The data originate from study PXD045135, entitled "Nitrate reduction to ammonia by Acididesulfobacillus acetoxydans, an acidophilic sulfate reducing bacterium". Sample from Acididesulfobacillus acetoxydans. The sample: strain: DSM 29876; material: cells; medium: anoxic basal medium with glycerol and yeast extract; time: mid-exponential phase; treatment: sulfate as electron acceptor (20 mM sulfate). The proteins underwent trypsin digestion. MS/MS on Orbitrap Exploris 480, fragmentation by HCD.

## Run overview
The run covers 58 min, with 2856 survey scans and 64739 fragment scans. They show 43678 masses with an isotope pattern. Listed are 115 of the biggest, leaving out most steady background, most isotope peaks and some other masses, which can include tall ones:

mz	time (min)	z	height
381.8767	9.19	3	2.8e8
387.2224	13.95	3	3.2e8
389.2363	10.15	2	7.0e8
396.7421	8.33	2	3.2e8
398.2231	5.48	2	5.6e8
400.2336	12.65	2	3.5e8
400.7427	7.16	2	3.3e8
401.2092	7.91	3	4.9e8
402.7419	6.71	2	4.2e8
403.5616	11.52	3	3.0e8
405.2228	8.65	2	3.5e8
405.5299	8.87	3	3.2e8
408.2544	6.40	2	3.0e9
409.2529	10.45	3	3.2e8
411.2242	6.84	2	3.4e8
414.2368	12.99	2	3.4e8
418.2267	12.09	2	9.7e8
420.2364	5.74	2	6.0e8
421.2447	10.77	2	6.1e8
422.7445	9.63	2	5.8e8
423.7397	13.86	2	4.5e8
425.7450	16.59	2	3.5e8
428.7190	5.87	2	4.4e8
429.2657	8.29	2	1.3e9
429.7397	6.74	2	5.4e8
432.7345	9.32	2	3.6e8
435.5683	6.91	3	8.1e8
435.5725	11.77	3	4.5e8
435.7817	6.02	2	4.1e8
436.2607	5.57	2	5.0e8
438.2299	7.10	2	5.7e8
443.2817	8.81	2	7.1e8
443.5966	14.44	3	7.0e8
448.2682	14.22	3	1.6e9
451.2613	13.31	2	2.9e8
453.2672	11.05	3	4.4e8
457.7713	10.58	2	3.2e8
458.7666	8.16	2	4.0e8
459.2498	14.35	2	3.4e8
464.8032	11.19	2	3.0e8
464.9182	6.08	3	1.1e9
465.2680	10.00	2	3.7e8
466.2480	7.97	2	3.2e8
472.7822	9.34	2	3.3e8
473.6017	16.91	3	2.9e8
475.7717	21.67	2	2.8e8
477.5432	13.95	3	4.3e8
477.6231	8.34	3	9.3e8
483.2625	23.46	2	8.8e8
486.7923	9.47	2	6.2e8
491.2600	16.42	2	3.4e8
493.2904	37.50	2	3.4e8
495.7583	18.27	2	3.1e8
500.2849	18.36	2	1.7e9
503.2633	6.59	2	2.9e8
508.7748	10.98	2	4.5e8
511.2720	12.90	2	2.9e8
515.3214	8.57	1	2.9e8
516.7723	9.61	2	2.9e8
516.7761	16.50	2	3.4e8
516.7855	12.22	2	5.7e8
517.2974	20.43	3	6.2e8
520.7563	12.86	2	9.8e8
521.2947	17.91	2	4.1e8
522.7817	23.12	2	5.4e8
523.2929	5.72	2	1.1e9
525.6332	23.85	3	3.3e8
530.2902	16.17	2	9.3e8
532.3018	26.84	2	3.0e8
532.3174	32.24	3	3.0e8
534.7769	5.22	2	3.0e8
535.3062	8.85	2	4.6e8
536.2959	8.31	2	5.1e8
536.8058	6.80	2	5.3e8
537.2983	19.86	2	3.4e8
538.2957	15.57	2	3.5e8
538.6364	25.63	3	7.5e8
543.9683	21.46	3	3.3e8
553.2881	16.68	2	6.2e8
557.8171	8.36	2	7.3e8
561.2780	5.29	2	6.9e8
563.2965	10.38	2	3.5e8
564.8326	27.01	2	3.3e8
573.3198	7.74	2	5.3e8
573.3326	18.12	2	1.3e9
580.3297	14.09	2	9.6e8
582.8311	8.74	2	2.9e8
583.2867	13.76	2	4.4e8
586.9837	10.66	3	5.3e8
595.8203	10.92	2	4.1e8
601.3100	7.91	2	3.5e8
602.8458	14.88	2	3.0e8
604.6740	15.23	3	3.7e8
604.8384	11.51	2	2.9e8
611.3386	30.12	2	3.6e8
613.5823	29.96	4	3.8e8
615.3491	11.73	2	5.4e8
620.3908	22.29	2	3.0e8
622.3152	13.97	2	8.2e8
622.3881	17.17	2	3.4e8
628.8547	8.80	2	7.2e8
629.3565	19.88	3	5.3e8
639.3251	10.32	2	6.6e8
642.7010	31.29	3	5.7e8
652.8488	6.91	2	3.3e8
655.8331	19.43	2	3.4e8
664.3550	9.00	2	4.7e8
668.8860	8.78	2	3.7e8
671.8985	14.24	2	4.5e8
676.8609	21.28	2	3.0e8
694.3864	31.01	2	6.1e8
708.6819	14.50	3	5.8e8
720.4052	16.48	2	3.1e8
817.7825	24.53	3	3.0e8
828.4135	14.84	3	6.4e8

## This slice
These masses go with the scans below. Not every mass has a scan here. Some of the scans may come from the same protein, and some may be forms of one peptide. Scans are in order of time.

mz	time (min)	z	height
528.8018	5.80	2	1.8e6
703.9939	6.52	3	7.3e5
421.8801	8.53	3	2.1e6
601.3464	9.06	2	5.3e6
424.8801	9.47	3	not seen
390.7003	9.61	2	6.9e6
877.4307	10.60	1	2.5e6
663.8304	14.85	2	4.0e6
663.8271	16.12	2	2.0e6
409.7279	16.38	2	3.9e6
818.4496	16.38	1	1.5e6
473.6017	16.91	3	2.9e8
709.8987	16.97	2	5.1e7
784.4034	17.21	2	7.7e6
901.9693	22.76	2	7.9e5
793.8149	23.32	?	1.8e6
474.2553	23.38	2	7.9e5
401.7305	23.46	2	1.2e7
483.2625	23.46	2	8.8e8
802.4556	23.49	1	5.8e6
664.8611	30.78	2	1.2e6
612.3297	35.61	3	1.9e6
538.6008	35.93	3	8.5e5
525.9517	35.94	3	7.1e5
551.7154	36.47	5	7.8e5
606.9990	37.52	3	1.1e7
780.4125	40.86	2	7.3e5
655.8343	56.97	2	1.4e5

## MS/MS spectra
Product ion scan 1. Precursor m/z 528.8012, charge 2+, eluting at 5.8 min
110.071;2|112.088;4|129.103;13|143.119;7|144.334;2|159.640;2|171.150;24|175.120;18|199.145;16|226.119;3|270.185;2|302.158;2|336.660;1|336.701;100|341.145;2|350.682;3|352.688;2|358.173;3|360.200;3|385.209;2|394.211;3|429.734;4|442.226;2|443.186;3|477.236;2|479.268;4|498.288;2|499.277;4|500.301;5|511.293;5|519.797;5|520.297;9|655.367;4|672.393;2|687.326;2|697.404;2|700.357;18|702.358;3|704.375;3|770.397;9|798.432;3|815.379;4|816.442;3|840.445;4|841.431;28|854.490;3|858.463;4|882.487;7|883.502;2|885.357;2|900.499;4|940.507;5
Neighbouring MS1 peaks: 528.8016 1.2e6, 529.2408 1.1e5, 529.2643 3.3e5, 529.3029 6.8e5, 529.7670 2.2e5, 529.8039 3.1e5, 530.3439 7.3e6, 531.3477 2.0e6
Call: VVADGVRGQR
Confidence in the match: 0.99
Fragment annotation: 112.088 (R-NH3 immonium); 171.150 (a2); 175.120 (y1); 199.145 (b2); 270.185 (b3); 336.701 (y6²⁺); 360.200 (y3); 385.209 (b4); 394.211 (y7²⁺); 429.734 (y8²⁺); 442.226 (b5); 479.268 (y9²⁺); 499.277 (y4-NH3); 519.797 (prec-H2O²⁺); 520.297 (prec-NH3²⁺); 655.367 (y6-NH3); 672.393 (y6); 697.404 (b7); 770.397 (y7-NH3); 840.445 (y8-H2O); 841.431 (y8-NH3); 854.490 (a9); 858.463 (y8); 882.487 (b9); 940.507 (y9-NH3)

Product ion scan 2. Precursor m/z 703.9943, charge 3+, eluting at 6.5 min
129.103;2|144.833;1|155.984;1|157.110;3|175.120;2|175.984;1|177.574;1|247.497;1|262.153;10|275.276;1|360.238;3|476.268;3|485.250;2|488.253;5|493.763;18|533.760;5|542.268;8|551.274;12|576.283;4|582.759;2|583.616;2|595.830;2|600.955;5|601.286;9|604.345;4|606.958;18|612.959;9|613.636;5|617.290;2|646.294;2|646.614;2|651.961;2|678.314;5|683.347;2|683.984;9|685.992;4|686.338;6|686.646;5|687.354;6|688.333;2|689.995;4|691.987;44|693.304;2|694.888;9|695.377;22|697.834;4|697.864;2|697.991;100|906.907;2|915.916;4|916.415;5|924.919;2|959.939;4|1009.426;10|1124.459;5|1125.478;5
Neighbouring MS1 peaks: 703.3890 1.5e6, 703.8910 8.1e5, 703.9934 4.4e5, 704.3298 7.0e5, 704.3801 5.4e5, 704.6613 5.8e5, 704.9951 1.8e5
Call: SADARETYDDGRREPESR
Confidence in the match: 0.90
Fragment annotation: 157.110 (y1-H2O); 175.120 (y1); 262.153 (y2); 485.250 (y8-NH3²⁺); 488.253 (y4); 493.763 (y8²⁺); 542.268 (y9-H2O²⁺); 551.274 (y9²⁺); 612.959 (y15³⁺); 617.290 (y5); 697.991 (prec-H2O³⁺); 915.916 (b16-H2O²⁺); 916.415 (b16-NH3²⁺); 924.919 (b16²⁺); 1009.426 (b9); 1124.459 (b10)

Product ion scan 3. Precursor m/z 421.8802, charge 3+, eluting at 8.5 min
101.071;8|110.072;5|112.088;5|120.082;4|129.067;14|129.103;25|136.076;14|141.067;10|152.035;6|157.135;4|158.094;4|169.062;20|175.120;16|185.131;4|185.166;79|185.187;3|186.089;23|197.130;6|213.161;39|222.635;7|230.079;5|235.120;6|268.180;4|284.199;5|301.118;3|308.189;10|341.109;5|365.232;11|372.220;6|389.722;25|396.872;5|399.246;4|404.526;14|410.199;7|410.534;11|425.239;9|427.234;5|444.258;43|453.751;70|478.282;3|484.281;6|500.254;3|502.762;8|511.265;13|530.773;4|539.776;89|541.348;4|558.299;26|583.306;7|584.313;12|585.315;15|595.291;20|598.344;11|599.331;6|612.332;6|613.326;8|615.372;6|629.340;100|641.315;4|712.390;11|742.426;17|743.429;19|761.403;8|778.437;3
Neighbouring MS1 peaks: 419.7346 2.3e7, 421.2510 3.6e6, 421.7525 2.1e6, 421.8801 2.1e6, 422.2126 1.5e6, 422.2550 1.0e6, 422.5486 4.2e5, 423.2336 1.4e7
Call: GQGDGAYGGGLRR
Confidence in the match: 0.99
Fragment annotation: 101.071 (Q immonium); 112.088 (R-NH3 immonium); 136.076 (Y immonium); 158.094 (a2); 169.062 (b2-NH3); 175.120 (y1); 186.089 (b2); 230.079 (internal GDG); 301.118 (internal QGD); 308.189 (y6²⁺); 341.109 (b4-NH3); 389.722 (y7²⁺); 425.239 (y8²⁺); 453.751 (y9²⁺); 511.265 (y10²⁺); 530.773 (y11-H2O²⁺); 539.776 (y11²⁺); 595.291 (y12-NH3²⁺); 598.344 (y6-NH3); 615.372 (y6); 761.403 (y7-NH3); 778.437 (y7)

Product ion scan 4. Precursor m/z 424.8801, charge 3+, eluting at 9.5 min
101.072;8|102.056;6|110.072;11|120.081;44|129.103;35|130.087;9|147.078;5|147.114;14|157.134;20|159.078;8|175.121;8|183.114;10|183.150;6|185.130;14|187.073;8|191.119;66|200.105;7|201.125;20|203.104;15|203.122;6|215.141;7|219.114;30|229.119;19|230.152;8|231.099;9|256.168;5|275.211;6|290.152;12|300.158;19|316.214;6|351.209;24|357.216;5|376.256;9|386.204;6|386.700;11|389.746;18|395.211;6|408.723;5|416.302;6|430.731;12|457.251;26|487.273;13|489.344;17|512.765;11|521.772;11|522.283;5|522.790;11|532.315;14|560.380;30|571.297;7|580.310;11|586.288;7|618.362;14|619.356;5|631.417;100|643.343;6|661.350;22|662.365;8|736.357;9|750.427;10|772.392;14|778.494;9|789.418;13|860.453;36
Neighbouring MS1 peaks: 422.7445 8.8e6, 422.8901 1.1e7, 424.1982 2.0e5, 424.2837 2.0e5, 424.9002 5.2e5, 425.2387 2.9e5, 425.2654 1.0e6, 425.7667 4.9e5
Call: TEEPDLGEARR
Confidence in the match: 0.90
Fragment annotation: 102.056 (E immonium); 175.121 (y1); 203.104 (a2); 231.099 (b2); 351.209 (y6²⁺); 408.723 (y7²⁺); 457.251 (y8²⁺); 512.765 (y9-H2O²⁺); 521.772 (y9²⁺); 571.297 (y5-NH3); 586.288 (y10²⁺)
Looks chimeric with: AFAALTKK, charge 2, m/z 425.26; its peaks: 147.114 (y1); 219.114 (b2); 275.211 (y2); 290.152 (b3); 376.256 (y3); 489.344 (y4); 560.380 (y5); 631.417 (y6); 778.494 (y7)

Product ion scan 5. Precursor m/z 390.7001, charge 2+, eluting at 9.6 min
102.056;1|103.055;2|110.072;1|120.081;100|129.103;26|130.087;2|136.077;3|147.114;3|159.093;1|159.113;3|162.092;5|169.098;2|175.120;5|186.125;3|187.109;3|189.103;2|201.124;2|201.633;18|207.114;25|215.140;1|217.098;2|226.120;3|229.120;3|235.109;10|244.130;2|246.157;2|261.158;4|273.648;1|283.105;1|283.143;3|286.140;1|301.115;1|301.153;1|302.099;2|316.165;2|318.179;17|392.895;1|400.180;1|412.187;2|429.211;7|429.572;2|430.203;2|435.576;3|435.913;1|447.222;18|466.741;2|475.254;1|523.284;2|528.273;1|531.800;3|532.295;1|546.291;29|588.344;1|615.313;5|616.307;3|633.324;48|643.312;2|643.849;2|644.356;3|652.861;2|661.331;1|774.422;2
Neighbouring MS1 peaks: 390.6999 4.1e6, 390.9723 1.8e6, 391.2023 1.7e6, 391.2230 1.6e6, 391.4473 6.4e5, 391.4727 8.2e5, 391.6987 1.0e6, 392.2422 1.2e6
Call: FSVEGNK
Confidence in the match: 0.99
Fragment annotation: 102.056 (E immonium); 120.081 (F immonium); 129.103 (y1-H2O); 130.087 (y1-NH3); 147.114 (y1); 159.113 (internal SV-CO); 169.098 (internal SV-H2O); 187.109 (internal SV); 201.124 (internal VE-CO); 207.114 (a2); 217.098 (b2-H2O); 229.120 (internal VE); 235.109 (b2); 244.130 (y2-NH3); 261.158 (y2); 273.648 (y5²⁺); 283.105 (internal EGN-H2O); 286.140 (internal VEG); 301.115 (internal EGN); 301.153 (y3-NH3); 316.165 (b3-H2O); 318.179 (y3); 429.211 (y4-H2O); 447.222 (y4); 546.291 (y5); 615.313 (y6-H2O); 633.324 (y6)

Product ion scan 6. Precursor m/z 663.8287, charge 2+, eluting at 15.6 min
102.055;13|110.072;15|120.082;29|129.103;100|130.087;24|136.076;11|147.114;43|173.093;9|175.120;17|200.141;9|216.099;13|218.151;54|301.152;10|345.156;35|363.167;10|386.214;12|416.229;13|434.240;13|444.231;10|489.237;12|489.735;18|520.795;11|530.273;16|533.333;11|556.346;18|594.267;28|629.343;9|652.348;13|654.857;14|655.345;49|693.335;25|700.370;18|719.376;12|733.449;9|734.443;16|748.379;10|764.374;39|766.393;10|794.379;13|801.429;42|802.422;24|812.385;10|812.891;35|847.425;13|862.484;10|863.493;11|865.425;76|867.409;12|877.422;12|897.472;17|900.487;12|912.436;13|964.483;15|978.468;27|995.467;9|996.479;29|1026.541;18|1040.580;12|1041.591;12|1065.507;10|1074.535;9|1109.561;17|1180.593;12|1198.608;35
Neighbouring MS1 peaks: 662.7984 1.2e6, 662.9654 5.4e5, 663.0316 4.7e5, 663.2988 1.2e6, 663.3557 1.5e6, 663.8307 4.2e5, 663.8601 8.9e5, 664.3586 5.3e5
Call: FGGTVTAVSM[Oxidation]GGAR
Confidence in the match: 0.90
Fragment annotation: 120.082 (F immonium); 175.120 (y1); 216.099 (internal GGT); 345.156 (b4-H2O); 363.167 (b4); 530.273 (y6-CH4SO); 594.267 (y6); 693.335 (y7); 764.374 (y8); 865.425 (y9); 900.487 (y10-CH4SO); 964.483 (y10)
Looks chimeric with: KGDYESITTIAK, charge 2, m/z 663.35; its peaks: 147.114 (y1); 218.151 (y2); 301.152 (b3); 533.333 (y5); 733.449 (y7); 862.484 (y8); 995.467 (b9)

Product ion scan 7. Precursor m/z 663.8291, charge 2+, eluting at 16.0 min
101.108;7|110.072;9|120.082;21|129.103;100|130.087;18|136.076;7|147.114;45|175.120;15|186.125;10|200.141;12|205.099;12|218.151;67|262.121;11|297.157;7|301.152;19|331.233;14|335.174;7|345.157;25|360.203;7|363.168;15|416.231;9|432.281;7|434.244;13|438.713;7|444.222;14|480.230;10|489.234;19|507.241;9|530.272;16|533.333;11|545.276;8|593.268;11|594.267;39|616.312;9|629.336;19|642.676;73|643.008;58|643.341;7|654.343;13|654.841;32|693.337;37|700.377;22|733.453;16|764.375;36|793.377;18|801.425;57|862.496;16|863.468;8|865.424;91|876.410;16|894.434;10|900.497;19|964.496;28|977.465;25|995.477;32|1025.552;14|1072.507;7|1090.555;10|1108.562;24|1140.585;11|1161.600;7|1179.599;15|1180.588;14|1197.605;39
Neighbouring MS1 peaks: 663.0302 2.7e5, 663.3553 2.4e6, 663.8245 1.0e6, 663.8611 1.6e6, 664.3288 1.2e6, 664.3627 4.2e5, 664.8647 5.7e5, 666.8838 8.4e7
Same precursor as scan 6 and at about the same time. Recurring here: scan 6's b4, y1, y6, y7, y8, y9 and y10.
Call: FGGTVTAVSM[Oxidation]GGAR
Confidence in the match: 0.99
Fragment annotation: 120.082 (F immonium); 175.120 (y1); 205.099 (b2); 262.121 (b3); 335.174 (a4); 345.157 (b4-H2O); 360.203 (y4); 363.168 (b4); 444.222 (b5-H2O); 507.241 (y5); 530.272 (y6-CH4SO); 545.276 (b6-H2O); 594.267 (y6); 616.312 (b7-H2O); 693.337 (y7); 700.377 (y8-CH4SO); 764.375 (y8); 801.425 (y9-CH4SO); 865.424 (y9); 900.497 (y10-CH4SO); 964.496 (y10); 1161.600 (y13-H2O); 1179.599 (y13)
Looks chimeric with: KGDYESITTIAK, charge 2, m/z 663.35; its peaks: 147.114 (y1); 186.125 (b2); 218.151 (y2); 301.152 (b3); 533.333 (y5); 733.453 (y7); 793.377 (b7); 862.496 (y8); 995.477 (b9); 1108.562 (b10); 1140.585 (y10); 1197.605 (y11)

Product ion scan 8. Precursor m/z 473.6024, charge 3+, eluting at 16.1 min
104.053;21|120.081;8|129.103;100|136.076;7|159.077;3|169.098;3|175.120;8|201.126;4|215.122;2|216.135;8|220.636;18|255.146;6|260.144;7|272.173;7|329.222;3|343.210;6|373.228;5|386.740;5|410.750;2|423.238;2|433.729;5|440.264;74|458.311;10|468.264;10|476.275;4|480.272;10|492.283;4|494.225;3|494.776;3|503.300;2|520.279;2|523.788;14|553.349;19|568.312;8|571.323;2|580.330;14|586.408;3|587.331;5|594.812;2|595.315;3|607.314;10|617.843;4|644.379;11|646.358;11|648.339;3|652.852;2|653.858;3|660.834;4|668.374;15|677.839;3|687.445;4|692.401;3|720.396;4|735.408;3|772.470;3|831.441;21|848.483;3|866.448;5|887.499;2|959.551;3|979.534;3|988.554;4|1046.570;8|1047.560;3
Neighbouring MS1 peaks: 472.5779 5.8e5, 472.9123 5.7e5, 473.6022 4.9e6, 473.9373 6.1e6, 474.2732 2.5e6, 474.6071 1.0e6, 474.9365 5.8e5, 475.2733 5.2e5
Call: MKISKYDLPAPR
Confidence in the match: 0.99
Fragment annotation: 104.053 (M immonium); 136.076 (Y immonium); 169.098 (internal PA); 175.120 (y1); 201.126 (internal IS); 216.135 (internal SK); 220.636 (y4²⁺); 255.146 (y2-NH3); 260.144 (b2); 272.173 (y2); 329.222 (internal KIS); 343.210 (y3); 373.228 (b3); 423.238 (y4-NH3); 433.729 (b7²⁺); 440.264 (y4); 480.272 (y8²⁺); 492.283 (internal ISKY); 494.225 (internal SKYD); 520.279 (internal KYDL); 523.788 (y9²⁺); 553.349 (y5); 580.330 (y10²⁺); 644.379 (y11²⁺); 668.374 (y6); 831.441 (y7); 866.448 (b7); 979.534 (b8); 1046.570 (y9)
Looks chimeric with: KGVFTDGEKAVLR, charge 3, m/z 473.94; its peaks: 458.311 (y4); 586.408 (y5); 648.339 (b6); 772.470 (y7); 887.499 (y8); 988.554 (y9)

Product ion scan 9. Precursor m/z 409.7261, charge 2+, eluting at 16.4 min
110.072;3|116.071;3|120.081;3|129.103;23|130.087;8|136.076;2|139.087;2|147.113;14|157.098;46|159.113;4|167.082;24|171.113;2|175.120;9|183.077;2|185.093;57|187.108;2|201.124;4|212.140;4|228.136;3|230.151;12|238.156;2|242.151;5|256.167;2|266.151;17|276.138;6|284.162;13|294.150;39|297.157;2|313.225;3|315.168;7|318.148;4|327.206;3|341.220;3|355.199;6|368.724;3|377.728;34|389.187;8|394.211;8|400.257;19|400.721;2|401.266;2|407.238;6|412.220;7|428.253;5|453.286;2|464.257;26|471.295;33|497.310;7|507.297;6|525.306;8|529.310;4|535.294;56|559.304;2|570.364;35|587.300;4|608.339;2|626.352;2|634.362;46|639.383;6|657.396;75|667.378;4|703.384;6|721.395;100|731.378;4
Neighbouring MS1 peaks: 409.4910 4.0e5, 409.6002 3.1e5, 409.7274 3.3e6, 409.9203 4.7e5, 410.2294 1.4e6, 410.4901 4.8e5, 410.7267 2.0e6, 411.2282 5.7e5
Call: PSVAGIM[Oxidation]K
Confidence in the match: 0.99
Fragment annotation: 129.103 (y1-H2O); 130.087 (y1-NH3); 147.113 (y1); 157.098 (a2); 159.113 (internal SV-CO); 167.082 (b2-H2O); 171.113 (internal VA); 185.093 (b2); 187.108 (internal SV); 228.136 (internal VAG); 230.151 (y2-CH4SO); 242.151 (internal AGI); 256.167 (a3); 266.151 (b3-H2O); 276.138 (y2-H2O); 284.162 (b3); 294.150 (y2); 315.168 (internal SVAG); 318.148 (internal GIM[Oxidation]); 327.206 (a4); 341.220 (internal VAGI); 355.199 (b4); 377.728 (prec-CH4SO²⁺); 389.187 (internal AGIM[Oxidation]); 394.211 (b5-H2O); 400.257 (y4-CH4SO); 400.721 (prec-H2O²⁺); 407.238 (y3); 412.220 (b5); 464.257 (y4); 471.295 (y5-CH4SO); 497.310 (a6); 507.297 (b6-H2O); 525.306 (b6); 535.294 (y5); 570.364 (y6-CH4SO); 608.339 (b7-CH4SO); 634.362 (y6); 657.396 (y7-CH4SO); 703.384 (y7-H2O); 721.395 (y7)

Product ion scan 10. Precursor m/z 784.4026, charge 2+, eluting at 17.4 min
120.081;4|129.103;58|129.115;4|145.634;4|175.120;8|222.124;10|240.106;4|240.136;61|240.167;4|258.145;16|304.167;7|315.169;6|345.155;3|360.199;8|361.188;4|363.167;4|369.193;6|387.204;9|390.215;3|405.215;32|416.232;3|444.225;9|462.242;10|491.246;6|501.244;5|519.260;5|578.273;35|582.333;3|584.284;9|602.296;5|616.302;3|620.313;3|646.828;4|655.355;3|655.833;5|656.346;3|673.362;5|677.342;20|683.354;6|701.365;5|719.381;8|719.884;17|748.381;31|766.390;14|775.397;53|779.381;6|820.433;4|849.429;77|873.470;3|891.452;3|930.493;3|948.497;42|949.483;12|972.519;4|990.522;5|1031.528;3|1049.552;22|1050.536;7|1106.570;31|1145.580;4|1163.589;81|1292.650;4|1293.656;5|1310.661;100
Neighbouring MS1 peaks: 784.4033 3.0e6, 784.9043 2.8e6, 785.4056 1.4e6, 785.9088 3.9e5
Compared with scan 7, the neutral mass is about 241.15 Da heavier. The peaks in common include that scan's y1 and y4. Shifted by that mass: scan 7's y5 to 748.381 (y8 here), y9 to 1106.570 (y12 here).
Call: EKFGGTVTAVSMGGAR
Confidence in the match: 0.99
Fragment annotation: 120.081 (F immonium); 129.115 (R immonium); 175.120 (y1); 240.136 (b2-H2O); 258.145 (b2); 315.169 (internal GGTV); 360.199 (y4); 363.167 (internal FGGT); 387.204 (b3-H2O); 390.215 (internal KFGG); 405.215 (b3); 444.225 (b4-H2O); 462.242 (b4); 491.246 (y5); 501.244 (b5-H2O); 519.260 (b5); 578.273 (y6); 602.296 (b6-H2O); 620.313 (b6); 646.828 (y14-H2O²⁺); 655.833 (y14²⁺); 677.342 (y7); 701.365 (b7-H2O); 719.381 (b7); 719.884 (y15²⁺); 748.381 (y8); 775.397 (prec-H2O²⁺); 820.433 (b8); 849.429 (y9); 891.452 (b9); 930.493 (y10-H2O); 948.497 (y10); 972.519 (b10-H2O); 990.522 (b10); 1031.528 (y11-H2O); 1049.552 (y11); 1106.570 (y12); 1145.580 (y13-H2O); 1163.589 (y13); 1292.650 (y14-H2O); 1293.656 (y14-NH3); 1310.661 (y14)

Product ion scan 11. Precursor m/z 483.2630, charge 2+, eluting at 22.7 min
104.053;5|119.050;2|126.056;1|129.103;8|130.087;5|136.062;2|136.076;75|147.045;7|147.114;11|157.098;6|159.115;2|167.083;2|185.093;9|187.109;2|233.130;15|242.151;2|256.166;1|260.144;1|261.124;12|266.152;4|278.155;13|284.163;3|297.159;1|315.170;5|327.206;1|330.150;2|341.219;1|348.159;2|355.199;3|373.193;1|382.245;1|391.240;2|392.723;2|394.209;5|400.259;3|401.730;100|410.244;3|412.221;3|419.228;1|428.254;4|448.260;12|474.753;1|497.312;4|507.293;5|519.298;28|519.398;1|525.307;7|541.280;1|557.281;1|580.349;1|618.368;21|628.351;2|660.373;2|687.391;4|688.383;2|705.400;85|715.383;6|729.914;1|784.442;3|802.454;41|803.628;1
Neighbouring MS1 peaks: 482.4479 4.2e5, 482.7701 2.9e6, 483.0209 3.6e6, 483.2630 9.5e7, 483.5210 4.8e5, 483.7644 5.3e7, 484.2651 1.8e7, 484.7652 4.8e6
Call: YPSVAGIMK
Confidence in the match: 0.99
Fragment annotation: 104.053 (M immonium); 129.103 (y1-H2O); 130.087 (y1-NH3); 136.076 (Y immonium); 147.114 (y1); 157.098 (internal PS-CO); 159.115 (internal SV-CO); 167.083 (internal PS-H2O); 185.093 (internal PS); 187.109 (internal SV); 233.130 (a2); 242.151 (internal AGI); 260.144 (y2-H2O); 261.124 (b2); 266.152 (internal PSV-H2O); 278.155 (y2); 284.163 (internal PSV); 315.170 (internal SVAG); 330.150 (b3-H2O); 341.219 (internal VAGI); 348.159 (b3); 355.199 (internal PSVA); 373.193 (internal AGIM); 391.240 (y3); 392.723 (y8-H2O²⁺); 401.730 (y8²⁺); 412.221 (internal PSVAG); 448.260 (y4); 474.753 (prec-NH3²⁺); 519.298 (y5); 525.307 (internal PSVAGI); 618.368 (y6); 687.391 (y7-H2O); 705.400 (y7); 784.442 (y8-H2O); 802.454 (y8)

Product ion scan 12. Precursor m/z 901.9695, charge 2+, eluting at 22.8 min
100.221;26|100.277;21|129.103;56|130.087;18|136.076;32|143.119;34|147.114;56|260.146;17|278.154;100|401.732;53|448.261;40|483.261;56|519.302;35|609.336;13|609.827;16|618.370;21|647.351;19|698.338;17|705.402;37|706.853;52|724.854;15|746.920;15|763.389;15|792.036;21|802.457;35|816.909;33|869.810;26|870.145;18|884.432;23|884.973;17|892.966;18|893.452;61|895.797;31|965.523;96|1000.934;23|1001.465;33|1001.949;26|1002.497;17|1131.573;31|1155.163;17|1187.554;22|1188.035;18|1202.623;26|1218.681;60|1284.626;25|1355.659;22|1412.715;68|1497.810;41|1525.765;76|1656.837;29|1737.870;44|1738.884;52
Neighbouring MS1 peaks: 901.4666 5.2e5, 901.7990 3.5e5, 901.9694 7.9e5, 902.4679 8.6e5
Relative to scan 11, the neutral mass is about 837.41 Da heavier. Recurring here: scan 11's y1, y2, y4, y5, y6, y7, y8 and y8²⁺.
Call: GINGNEPRYPSVAGIMK
Confidence in the match: 0.99
Fragment annotation: 129.103 (y1-H2O); 130.087 (y1-NH3); 136.076 (Y immonium); 143.119 (a2); 147.114 (y1); 260.146 (y2-H2O); 278.154 (y2); 401.732 (y8²⁺); 448.261 (y4); 483.261 (y9²⁺); 519.302 (y5); 609.827 (y11²⁺); 618.370 (y6); 698.338 (b14-NH3²⁺); 705.402 (y7); 706.853 (b14²⁺); 763.389 (b15²⁺); 802.457 (y8); 816.909 (y15²⁺); 892.966 (prec-H2O²⁺); 893.452 (prec-NH3²⁺); 965.523 (y9); 1001.465 (b9); 1218.681 (y11); 1284.626 (b12); 1355.659 (b13); 1412.715 (b14); 1525.765 (b15); 1656.837 (b16)

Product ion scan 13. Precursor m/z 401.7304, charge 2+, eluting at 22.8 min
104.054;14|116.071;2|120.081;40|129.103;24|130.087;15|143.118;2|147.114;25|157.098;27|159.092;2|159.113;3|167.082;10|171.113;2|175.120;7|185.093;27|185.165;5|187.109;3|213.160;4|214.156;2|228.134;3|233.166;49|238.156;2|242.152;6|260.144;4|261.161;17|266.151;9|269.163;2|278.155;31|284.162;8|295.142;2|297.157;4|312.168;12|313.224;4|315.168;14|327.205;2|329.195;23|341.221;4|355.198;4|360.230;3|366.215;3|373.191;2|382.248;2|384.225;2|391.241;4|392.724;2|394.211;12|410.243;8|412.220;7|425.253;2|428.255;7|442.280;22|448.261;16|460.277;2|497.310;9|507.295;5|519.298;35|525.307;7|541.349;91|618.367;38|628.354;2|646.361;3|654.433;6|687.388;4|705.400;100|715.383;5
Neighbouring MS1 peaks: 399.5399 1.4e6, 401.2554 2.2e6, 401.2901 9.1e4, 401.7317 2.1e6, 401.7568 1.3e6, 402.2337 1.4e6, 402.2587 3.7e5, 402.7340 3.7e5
Compared with scan 9, the neutral mass is about 15.99 Da lighter. Recurring here: scan 9's b2, b3, b4, b5, b6 and y1. Shifted by that mass: that scan's y2 to 278.155, y3 to 391.241, y4 to 448.261, y5 to 519.298, y6 to 618.367.
Call: PSVAGIMK
Confidence in the match: 0.99
Fragment annotation: 104.054 (M immonium); 129.103 (y1-H2O); 130.087 (y1-NH3); 143.118 (internal VA-CO); 147.114 (y1); 157.098 (a2); 159.113 (internal SV-CO); 167.082 (b2-H2O); 171.113 (internal VA); 185.093 (b2); 187.109 (internal SV); 228.134 (internal VAG); 242.152 (internal AGI); 260.144 (y2-H2O); 266.151 (b3-H2O); 278.155 (y2); 284.162 (b3); 315.168 (internal SVAG); 327.205 (a4); 341.221 (internal VAGI); 355.198 (b4); 373.191 (internal AGIM); 384.225 (a5); 391.241 (y3); 392.724 (prec-H2O²⁺); 394.211 (b5-H2O); 412.220 (b5); 448.261 (y4); 497.310 (a6); 507.295 (b6-H2O); 519.298 (y5); 525.307 (b6); 618.367 (y6); 687.388 (y7-H2O); 705.400 (y7)

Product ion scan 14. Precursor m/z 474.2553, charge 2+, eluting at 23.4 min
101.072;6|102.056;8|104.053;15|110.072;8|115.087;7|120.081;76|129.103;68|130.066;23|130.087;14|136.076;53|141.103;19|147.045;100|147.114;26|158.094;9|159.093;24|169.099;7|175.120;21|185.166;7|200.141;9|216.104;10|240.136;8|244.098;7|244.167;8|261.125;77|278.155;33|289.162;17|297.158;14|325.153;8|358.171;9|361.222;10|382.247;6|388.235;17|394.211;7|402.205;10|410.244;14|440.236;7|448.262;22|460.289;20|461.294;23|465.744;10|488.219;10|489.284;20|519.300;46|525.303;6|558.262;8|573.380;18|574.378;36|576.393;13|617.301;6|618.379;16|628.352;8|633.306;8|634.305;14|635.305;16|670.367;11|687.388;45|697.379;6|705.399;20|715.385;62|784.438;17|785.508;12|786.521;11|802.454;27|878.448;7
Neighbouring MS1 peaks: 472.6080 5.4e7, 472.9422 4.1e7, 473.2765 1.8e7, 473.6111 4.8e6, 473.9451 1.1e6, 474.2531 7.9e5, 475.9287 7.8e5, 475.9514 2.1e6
Call: no peptide assigned

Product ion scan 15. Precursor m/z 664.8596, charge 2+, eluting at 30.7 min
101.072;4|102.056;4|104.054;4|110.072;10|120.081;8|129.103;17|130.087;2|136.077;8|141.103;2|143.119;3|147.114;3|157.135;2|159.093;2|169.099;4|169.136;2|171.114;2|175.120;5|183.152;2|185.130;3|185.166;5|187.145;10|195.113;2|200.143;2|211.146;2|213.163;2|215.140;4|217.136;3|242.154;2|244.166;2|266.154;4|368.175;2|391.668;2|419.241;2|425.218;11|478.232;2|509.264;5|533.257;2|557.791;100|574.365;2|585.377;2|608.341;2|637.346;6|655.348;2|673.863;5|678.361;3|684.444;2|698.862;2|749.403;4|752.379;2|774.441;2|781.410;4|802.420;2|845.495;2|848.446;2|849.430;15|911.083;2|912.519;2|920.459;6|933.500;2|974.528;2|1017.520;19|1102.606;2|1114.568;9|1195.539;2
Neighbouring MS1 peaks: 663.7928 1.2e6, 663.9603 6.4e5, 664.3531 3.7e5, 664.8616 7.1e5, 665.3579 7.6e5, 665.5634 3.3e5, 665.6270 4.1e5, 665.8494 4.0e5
Call: TLPPAPDFAPFR
Confidence in the match: 0.99
Fragment annotation: 120.081 (F immonium); 141.103 (internal PA-CO); 169.099 (internal PA); 175.120 (y1); 183.152 (internal LP-CO); 187.145 (a2); 195.113 (internal PP); 211.146 (internal LP); 215.140 (b2); 368.175 (y6-NH3²⁺); 419.241 (y3); 425.218 (y7²⁺); 478.232 (internal PPAPD); 509.264 (y9²⁺); 557.791 (y10²⁺); 637.346 (y5); 752.379 (y6); 849.430 (y7); 920.459 (y8); 1017.520 (y9); 1114.568 (y10)

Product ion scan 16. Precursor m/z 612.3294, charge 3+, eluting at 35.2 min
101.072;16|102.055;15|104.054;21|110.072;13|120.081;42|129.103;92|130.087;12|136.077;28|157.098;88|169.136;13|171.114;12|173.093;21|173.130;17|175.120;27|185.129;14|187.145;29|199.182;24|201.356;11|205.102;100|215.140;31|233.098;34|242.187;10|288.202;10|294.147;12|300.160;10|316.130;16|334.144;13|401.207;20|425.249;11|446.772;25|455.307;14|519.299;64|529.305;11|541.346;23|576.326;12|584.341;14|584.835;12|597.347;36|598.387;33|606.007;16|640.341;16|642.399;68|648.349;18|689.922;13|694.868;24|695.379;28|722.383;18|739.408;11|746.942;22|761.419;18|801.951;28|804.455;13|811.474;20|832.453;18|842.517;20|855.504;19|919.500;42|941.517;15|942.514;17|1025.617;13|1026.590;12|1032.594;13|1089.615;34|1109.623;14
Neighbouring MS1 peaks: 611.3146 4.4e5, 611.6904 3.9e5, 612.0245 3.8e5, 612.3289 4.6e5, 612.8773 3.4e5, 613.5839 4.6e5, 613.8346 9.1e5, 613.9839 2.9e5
Call: TMTLADLGLSALEPKM[Oxidation]K
Confidence in the match: 0.99
Fragment annotation: 102.055 (E immonium); 104.054 (M immonium); 129.103 (y1-H2O); 130.087 (y1-NH3); 205.102 (a2); 233.098 (b2); 294.147 (y2); 300.160 (internal LAD); 316.130 (b3-H2O); 334.144 (b3); 401.207 (internal TLAD); 519.299 (y4); 584.341 (y5-CH4SO); 648.349 (y5); 694.868 (y13²⁺); 761.419 (y6); 801.951 (y15²⁺); 832.453 (y7); 855.504 (y8-CH4SO); 919.500 (y8); 1032.594 (y9); 1089.615 (y10)

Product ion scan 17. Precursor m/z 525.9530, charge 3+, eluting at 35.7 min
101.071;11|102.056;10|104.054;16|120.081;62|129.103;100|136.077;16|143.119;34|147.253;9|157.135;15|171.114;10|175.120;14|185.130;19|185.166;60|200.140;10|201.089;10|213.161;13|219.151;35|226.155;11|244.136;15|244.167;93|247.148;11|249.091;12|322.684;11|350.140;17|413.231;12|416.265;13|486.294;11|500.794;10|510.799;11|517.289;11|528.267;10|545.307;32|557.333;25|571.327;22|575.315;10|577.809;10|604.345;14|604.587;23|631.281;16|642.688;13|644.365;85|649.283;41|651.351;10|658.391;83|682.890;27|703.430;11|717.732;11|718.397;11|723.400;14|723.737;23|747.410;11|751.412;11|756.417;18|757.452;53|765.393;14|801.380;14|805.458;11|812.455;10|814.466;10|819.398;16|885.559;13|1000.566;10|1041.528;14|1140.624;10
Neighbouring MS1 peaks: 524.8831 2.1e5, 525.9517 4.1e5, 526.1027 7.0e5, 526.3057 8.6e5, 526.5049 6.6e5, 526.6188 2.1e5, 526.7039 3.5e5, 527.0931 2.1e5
Call: TM[Oxidation]TLADLGLSALEPK
Confidence in the match: 0.99
Fragment annotation: 102.056 (E immonium); 104.054 (M immonium); 129.103 (y1-H2O); 226.155 (y2-H2O); 244.167 (y2); 249.091 (b2); 322.684 (y6²⁺); 350.140 (b3); 486.294 (y4); 557.333 (y5); 631.281 (b6-H2O); 644.365 (y6); 649.283 (b6); 757.452 (y7); 801.380 (b8-H2O); 814.466 (y8); 819.398 (b8)
Looks chimeric with: VIFVNKLDRENANLDKVLEQLR, charge 5, m/z 526.10; its peaks: 175.120 (y1); 213.161 (b2); 416.265 (y3); 545.307 (y4); 658.391 (y5); 885.559 (y7)

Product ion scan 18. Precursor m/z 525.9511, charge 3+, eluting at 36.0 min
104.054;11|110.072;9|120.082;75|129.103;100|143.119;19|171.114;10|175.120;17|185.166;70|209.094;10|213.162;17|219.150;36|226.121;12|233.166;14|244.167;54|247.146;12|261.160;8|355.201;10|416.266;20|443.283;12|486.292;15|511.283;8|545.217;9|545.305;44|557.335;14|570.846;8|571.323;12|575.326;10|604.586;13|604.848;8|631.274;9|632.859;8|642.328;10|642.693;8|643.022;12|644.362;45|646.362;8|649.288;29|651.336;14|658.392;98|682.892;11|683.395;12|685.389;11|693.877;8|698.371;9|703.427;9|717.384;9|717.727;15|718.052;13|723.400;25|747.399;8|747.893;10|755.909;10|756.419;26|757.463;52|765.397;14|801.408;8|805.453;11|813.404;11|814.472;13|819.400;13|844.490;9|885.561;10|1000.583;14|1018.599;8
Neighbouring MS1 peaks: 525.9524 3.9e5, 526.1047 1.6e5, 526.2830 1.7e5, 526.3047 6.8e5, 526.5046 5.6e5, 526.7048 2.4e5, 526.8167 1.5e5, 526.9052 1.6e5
The same precursor as scan 17 and at about the same time. Recurring here: that scan's b6, b8, y2, y4, y5, y6, y7 and y8.
Call: TM[Oxidation]TLADLGLSALEPK
Confidence in the match: 0.99
Fragment annotation: 104.054 (M immonium); 129.103 (y1-H2O); 244.167 (y2); 355.201 (y3-H2O); 486.292 (y4); 557.335 (y5); 604.848 (y12-H2O²⁺); 631.274 (b6-H2O); 644.362 (y6); 649.288 (b6); 757.463 (y7); 814.472 (y8); 819.400 (b8)
Looks chimeric with: VIFVNKLDRENANLDKVLEQLR, charge 5, m/z 526.10; its peaks: 175.120 (y1); 213.162 (b2); 416.266 (y3); 545.305 (y4); 658.392 (y5); 885.561 (y7); 1000.583 (y8)

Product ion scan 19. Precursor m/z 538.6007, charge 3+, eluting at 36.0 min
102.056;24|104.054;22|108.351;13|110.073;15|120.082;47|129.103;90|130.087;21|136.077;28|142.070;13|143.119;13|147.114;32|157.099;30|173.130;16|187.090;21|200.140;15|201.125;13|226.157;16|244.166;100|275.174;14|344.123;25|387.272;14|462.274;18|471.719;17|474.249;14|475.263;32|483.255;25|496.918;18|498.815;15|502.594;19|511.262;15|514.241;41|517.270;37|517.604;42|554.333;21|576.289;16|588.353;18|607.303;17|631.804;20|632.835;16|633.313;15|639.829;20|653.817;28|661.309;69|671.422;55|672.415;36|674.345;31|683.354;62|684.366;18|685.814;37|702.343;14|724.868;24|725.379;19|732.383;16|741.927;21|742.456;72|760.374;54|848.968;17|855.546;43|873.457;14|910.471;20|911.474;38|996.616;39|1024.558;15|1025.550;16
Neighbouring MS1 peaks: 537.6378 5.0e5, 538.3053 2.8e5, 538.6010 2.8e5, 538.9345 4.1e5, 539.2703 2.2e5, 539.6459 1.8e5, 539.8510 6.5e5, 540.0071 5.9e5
Call: TM[Oxidation]TLADLGLSALEPK, carrying a calcium ion in place of two protons (+37.947 Da) at an undetermined site
Confidence in the match: 0.40
Other contenders: none of these - 0.60
Fragment annotation: 104.054 (M immonium); 129.103 (y1-H2O); 130.087 (y1-NH3); 147.114 (y1); 226.157 (y2-H2O); 244.166 (y2); 474.249 (y9-H2O²⁺); 483.255 (y9²⁺); 517.270 (prec-CH4SO³⁺); 517.604 (prec-CH4SO³⁺ isotope); 576.289 (y11²⁺); 632.835 (y12²⁺); 674.345 (y13-H2O²⁺); 683.354 (y13²⁺)

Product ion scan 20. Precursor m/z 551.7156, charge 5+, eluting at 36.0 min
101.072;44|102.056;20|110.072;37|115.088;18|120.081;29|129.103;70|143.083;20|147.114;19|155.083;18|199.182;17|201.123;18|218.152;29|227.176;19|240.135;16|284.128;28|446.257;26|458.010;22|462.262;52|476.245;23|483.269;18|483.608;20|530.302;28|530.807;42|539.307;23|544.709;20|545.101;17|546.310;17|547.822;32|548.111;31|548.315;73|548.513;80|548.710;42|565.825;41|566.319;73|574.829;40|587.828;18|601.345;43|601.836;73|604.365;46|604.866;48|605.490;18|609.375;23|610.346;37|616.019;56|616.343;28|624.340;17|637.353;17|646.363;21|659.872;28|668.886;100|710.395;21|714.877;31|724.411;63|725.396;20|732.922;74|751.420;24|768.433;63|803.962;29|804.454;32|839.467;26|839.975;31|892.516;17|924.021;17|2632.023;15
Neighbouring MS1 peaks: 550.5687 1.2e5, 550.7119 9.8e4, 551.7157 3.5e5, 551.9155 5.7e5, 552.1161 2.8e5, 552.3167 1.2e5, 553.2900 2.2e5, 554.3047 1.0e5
Call: QAGKKIPGEPAAAAQELVRLLHEEAK
Confidence in the match: 0.90
Fragment annotation: 101.072 (a1); 102.056 (E immonium); 110.072 (H immonium); 115.088 (internal AA-CO); 129.103 (y1-H2O); 143.083 (internal AA); 147.114 (y1); 155.083 (internal PG); 199.182 (internal LL-CO); 201.123 (y2-NH3); 218.152 (y2); 227.176 (internal LL); 240.135 (internal PAA); 284.128 (internal PGE); 446.257 (y11³⁺); 476.245 (y4); 530.302 (b11-H2O²⁺); 539.307 (b11²⁺); 547.822 (y9²⁺); 548.111 (prec-H2O⁵⁺); 548.315 (prec-NH3⁵⁺); 548.513 (prec-NH3⁵⁺ isotope); 548.710 (prec-NH3⁵⁺ 2nd isotope); 565.825 (b12-H2O²⁺); 566.319 (b12-NH3²⁺); 574.829 (b12²⁺); 601.345 (b13-H2O²⁺); 601.836 (b13-NH3²⁺); 604.365 (y10²⁺); 604.866 (y10²⁺ isotope); 609.375 (b6-NH3); 610.346 (b13²⁺); 616.019 (y17³⁺); 637.353 (b14-NH3²⁺); 659.872 (y11-H2O²⁺); 668.886 (y11²⁺); 710.395 (y20³⁺); 724.411 (y12-NH3²⁺); 732.922 (y12²⁺); 768.433 (y13²⁺); 803.962 (y14²⁺); 839.467 (y7)

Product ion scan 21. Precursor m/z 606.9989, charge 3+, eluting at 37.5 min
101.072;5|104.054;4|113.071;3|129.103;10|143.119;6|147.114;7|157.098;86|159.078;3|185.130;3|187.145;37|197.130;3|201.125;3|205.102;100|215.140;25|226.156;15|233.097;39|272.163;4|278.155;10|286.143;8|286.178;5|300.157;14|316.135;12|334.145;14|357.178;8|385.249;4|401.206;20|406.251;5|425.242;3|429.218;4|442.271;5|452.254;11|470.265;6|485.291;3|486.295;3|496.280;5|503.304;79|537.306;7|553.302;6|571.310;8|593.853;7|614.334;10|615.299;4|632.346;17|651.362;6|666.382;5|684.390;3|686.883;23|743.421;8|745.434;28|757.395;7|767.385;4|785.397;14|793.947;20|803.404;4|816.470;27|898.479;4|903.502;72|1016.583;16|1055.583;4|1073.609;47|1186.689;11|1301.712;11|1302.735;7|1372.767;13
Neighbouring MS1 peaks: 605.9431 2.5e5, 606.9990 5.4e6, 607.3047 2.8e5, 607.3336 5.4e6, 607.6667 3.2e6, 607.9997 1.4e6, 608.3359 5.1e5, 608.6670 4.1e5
Compared with scan 16, this peptide measures about 15.99 Da lighter. Recurring here: that scan's b2 and b3. Moved by the same mass: scan 16's y2 to 278.155, y4 to 503.304, y5 to 632.346, y6 to 745.434, y7 to 816.470.
Call: TMTLADLGLSALEPKMK
Confidence in the match: 0.99
Fragment annotation: 104.054 (M immonium); 129.103 (y1-H2O); 147.114 (y1); 159.078 (internal SA); 185.130 (internal LA); 187.145 (internal TL-CO); 197.130 (internal TL-H2O); 201.125 (internal LS); 205.102 (a2); 215.140 (internal TL); 226.156 (internal PK); 233.097 (b2); 272.163 (internal LSA); 278.155 (y2); 286.143 (internal DLG); 286.178 (internal TLA); 300.157 (internal LAD); 316.135 (b3-H2O); 334.145 (b3); 357.178 (internal ADLG); 385.249 (internal LSAL); 401.206 (internal TLAD); 406.251 (y3); 429.218 (b4-H2O); 452.254 (y8²⁺); 485.291 (y4-H2O); 503.304 (y4); 537.306 (y10²⁺); 593.853 (y11²⁺); 614.334 (y5-H2O); 632.346 (y5); 651.362 (y12²⁺); 686.883 (y13²⁺); 743.421 (y14²⁺); 745.434 (y6); 785.397 (b8-H2O); 793.947 (y15²⁺); 803.404 (b8); 816.470 (y7); 898.479 (b9-H2O); 903.502 (y8); 1016.583 (y9); 1073.609 (y10); 1186.689 (y11); 1301.712 (y12); 1372.767 (y13)

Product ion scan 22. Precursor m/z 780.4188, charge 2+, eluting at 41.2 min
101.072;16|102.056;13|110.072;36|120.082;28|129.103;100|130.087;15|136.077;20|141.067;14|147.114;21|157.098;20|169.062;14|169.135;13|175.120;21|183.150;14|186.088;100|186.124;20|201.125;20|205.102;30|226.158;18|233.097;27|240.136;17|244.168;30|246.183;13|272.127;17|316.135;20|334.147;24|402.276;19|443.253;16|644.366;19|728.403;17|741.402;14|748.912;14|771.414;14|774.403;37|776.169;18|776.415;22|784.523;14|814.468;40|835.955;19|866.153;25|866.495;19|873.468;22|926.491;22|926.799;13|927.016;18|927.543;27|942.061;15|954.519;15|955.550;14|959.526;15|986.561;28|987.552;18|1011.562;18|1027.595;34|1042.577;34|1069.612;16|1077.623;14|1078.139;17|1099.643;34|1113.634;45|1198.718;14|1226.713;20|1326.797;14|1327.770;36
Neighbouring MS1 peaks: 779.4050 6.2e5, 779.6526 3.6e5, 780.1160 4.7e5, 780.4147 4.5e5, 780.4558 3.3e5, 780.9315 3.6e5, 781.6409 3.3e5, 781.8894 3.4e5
Compared with scan 18, this peptide measures about 16.01 Da lighter. Recurring here: that scan's y2, y6 and y8.
Call: TMTLADLGLSALEPK
Confidence in the match: 0.90
Fragment annotation: 102.056 (E immonium); 129.103 (y1-H2O); 130.087 (y1-NH3); 147.114 (y1); 205.102 (a2); 226.158 (y2-H2O); 233.097 (b2); 244.168 (y2); 316.135 (b3-H2O); 334.147 (b3); 644.366 (y6); 771.414 (prec-H2O²⁺); 814.468 (y8); 1042.577 (y10); 1113.634 (y11); 1226.713 (y12); 1327.770 (y13)
Looks chimeric with: ANVGDIVTIEKVLLVEQDGVVK, charge 3, m/z 780.12; its peaks: 186.088 (b2); 246.183 (y2); 402.276 (y4); 774.403 (y7); 986.561 (y9); 1099.643 (y10); 1198.718 (y11)

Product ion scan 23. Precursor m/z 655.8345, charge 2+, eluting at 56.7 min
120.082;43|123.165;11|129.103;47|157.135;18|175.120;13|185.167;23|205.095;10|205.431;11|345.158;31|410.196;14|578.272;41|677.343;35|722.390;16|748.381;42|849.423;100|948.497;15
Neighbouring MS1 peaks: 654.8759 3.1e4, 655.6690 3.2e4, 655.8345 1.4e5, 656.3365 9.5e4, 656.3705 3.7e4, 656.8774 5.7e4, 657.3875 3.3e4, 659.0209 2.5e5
Relative to scan 6, the neutral mass is about 15.99 Da lighter. Recurring here: that scan's y1. Shifted by that mass: scan 6's y6 to 578.272, y7 to 677.343, y8 to 748.381, y9 to 849.423, y10 to 948.497.
Call: FGGTVTAVSMGGAR
Confidence in the match: 0.99
Fragment annotation: 120.082 (F immonium); 175.120 (y1); 205.095 (b2); 345.158 (b4-H2O); 578.272 (y6); 677.343 (y7); 748.381 (y8); 849.423 (y9); 948.497 (y10)

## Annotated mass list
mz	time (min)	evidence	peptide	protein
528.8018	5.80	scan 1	VVADGVRGQR	Protein involved in formate dehydrogenase formation (A0A8S0X642)
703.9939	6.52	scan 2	SADARETYDDGRREPESR	Protein involved in formate dehydrogenase formation (A0A8S0X642)
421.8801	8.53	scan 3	GQGDGAYGGGLRR	Conserved protein with an ATPase domain (A0A8S0X0G8)
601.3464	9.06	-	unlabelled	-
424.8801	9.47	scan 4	TEEPDLGEARR	Protein involved in formate dehydrogenase formation (A0A8S0X642)
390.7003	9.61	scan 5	FSVEGNK	Electron transfer flavoprotein subunit beta (A0A8S0X370)
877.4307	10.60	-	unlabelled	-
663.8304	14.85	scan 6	FGGTVTAVSM[Oxidation]GGAR	Electron transfer flavoprotein subunit beta (A0A8S0X370)
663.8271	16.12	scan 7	FGGTVTAVSM[Oxidation]GGAR	Electron transfer flavoprotein subunit beta (A0A8S0X370)
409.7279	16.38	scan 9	PSVAGIM[Oxidation]K	Electron transfer flavoprotein subunit beta (A0A8S0X370)
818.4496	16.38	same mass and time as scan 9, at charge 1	PSVAGIM[Oxidation]K	Electron transfer flavoprotein subunit beta (A0A8S0X370)
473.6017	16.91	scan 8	MKISKYDLPAPR	Electron transfer flavoprotein subunit beta (A0A8S0X370)
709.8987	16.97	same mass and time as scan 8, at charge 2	MKISKYDLPAPR	Electron transfer flavoprotein subunit beta (A0A8S0X370)
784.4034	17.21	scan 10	EKFGGTVTAVSMGGAR	Electron transfer flavoprotein subunit beta (A0A8S0X370)
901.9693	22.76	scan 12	GINGNEPRYPSVAGIMK	Electron transfer flavoprotein subunit beta (A0A8S0X370)
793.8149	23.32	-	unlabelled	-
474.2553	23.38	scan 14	unlabelled	-
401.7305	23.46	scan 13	PSVAGIMK	Electron transfer flavoprotein subunit beta (A0A8S0X370)
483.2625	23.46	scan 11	YPSVAGIMK	Electron transfer flavoprotein subunit beta (A0A8S0X370)
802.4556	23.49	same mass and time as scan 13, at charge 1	PSVAGIMK	Electron transfer flavoprotein subunit beta (A0A8S0X370)
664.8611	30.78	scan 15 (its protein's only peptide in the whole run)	TLPPAPDFAPFR	Cell wall-active antibiotics response 4TMS YvqF (A0A8S0XC60) (rests on one peptide)
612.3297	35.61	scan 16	TMTLADLGLSALEPKM[Oxidation]K	Electron transfer flavoprotein subunit beta (A0A8S0X370)
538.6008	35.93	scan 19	TM[Oxidation]TLADLGLSALEPK with a calcium ion in place of two protons (+37.947 Da) (unlocalised) (only a guess)	Electron transfer flavoprotein subunit beta (A0A8S0X370), if the peptide is right
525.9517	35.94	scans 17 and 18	TM[Oxidation]TLADLGLSALEPK	Electron transfer flavoprotein subunit beta (A0A8S0X370)
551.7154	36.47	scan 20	QAGKKIPGEPAAAAQELVRLLHEEAK	Electron transfer flavoprotein subunit beta (A0A8S0X370)
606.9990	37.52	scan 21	TMTLADLGLSALEPKMK	Electron transfer flavoprotein subunit beta (A0A8S0X370)
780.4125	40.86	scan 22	TMTLADLGLSALEPK	Electron transfer flavoprotein subunit beta (A0A8S0X370)
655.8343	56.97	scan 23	FGGTVTAVSMGGAR	Electron transfer flavoprotein subunit beta (A0A8S0X370)

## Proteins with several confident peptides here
- Scans 1, 2 and 4: 3 peptides of Protein involved in formate dehydrogenase formation (DEACI_2863, A0A8S0X642). These scans cover residues 11-20, 26-36 and 64-81 of its 283 residues.
- Scans 5, 6, 7, 8, 9, 10, 11, 12, 13, 16, 17, 18, 20, 21, 22 and 23: 10 peptides of Electron transfer flavoprotein subunit beta (DEACI_0459, A0A8S0X370). These scans cover residues 50-65, 146-152, 179-195 and 203-255 of its 257 residues. Scan 19 may belong here too.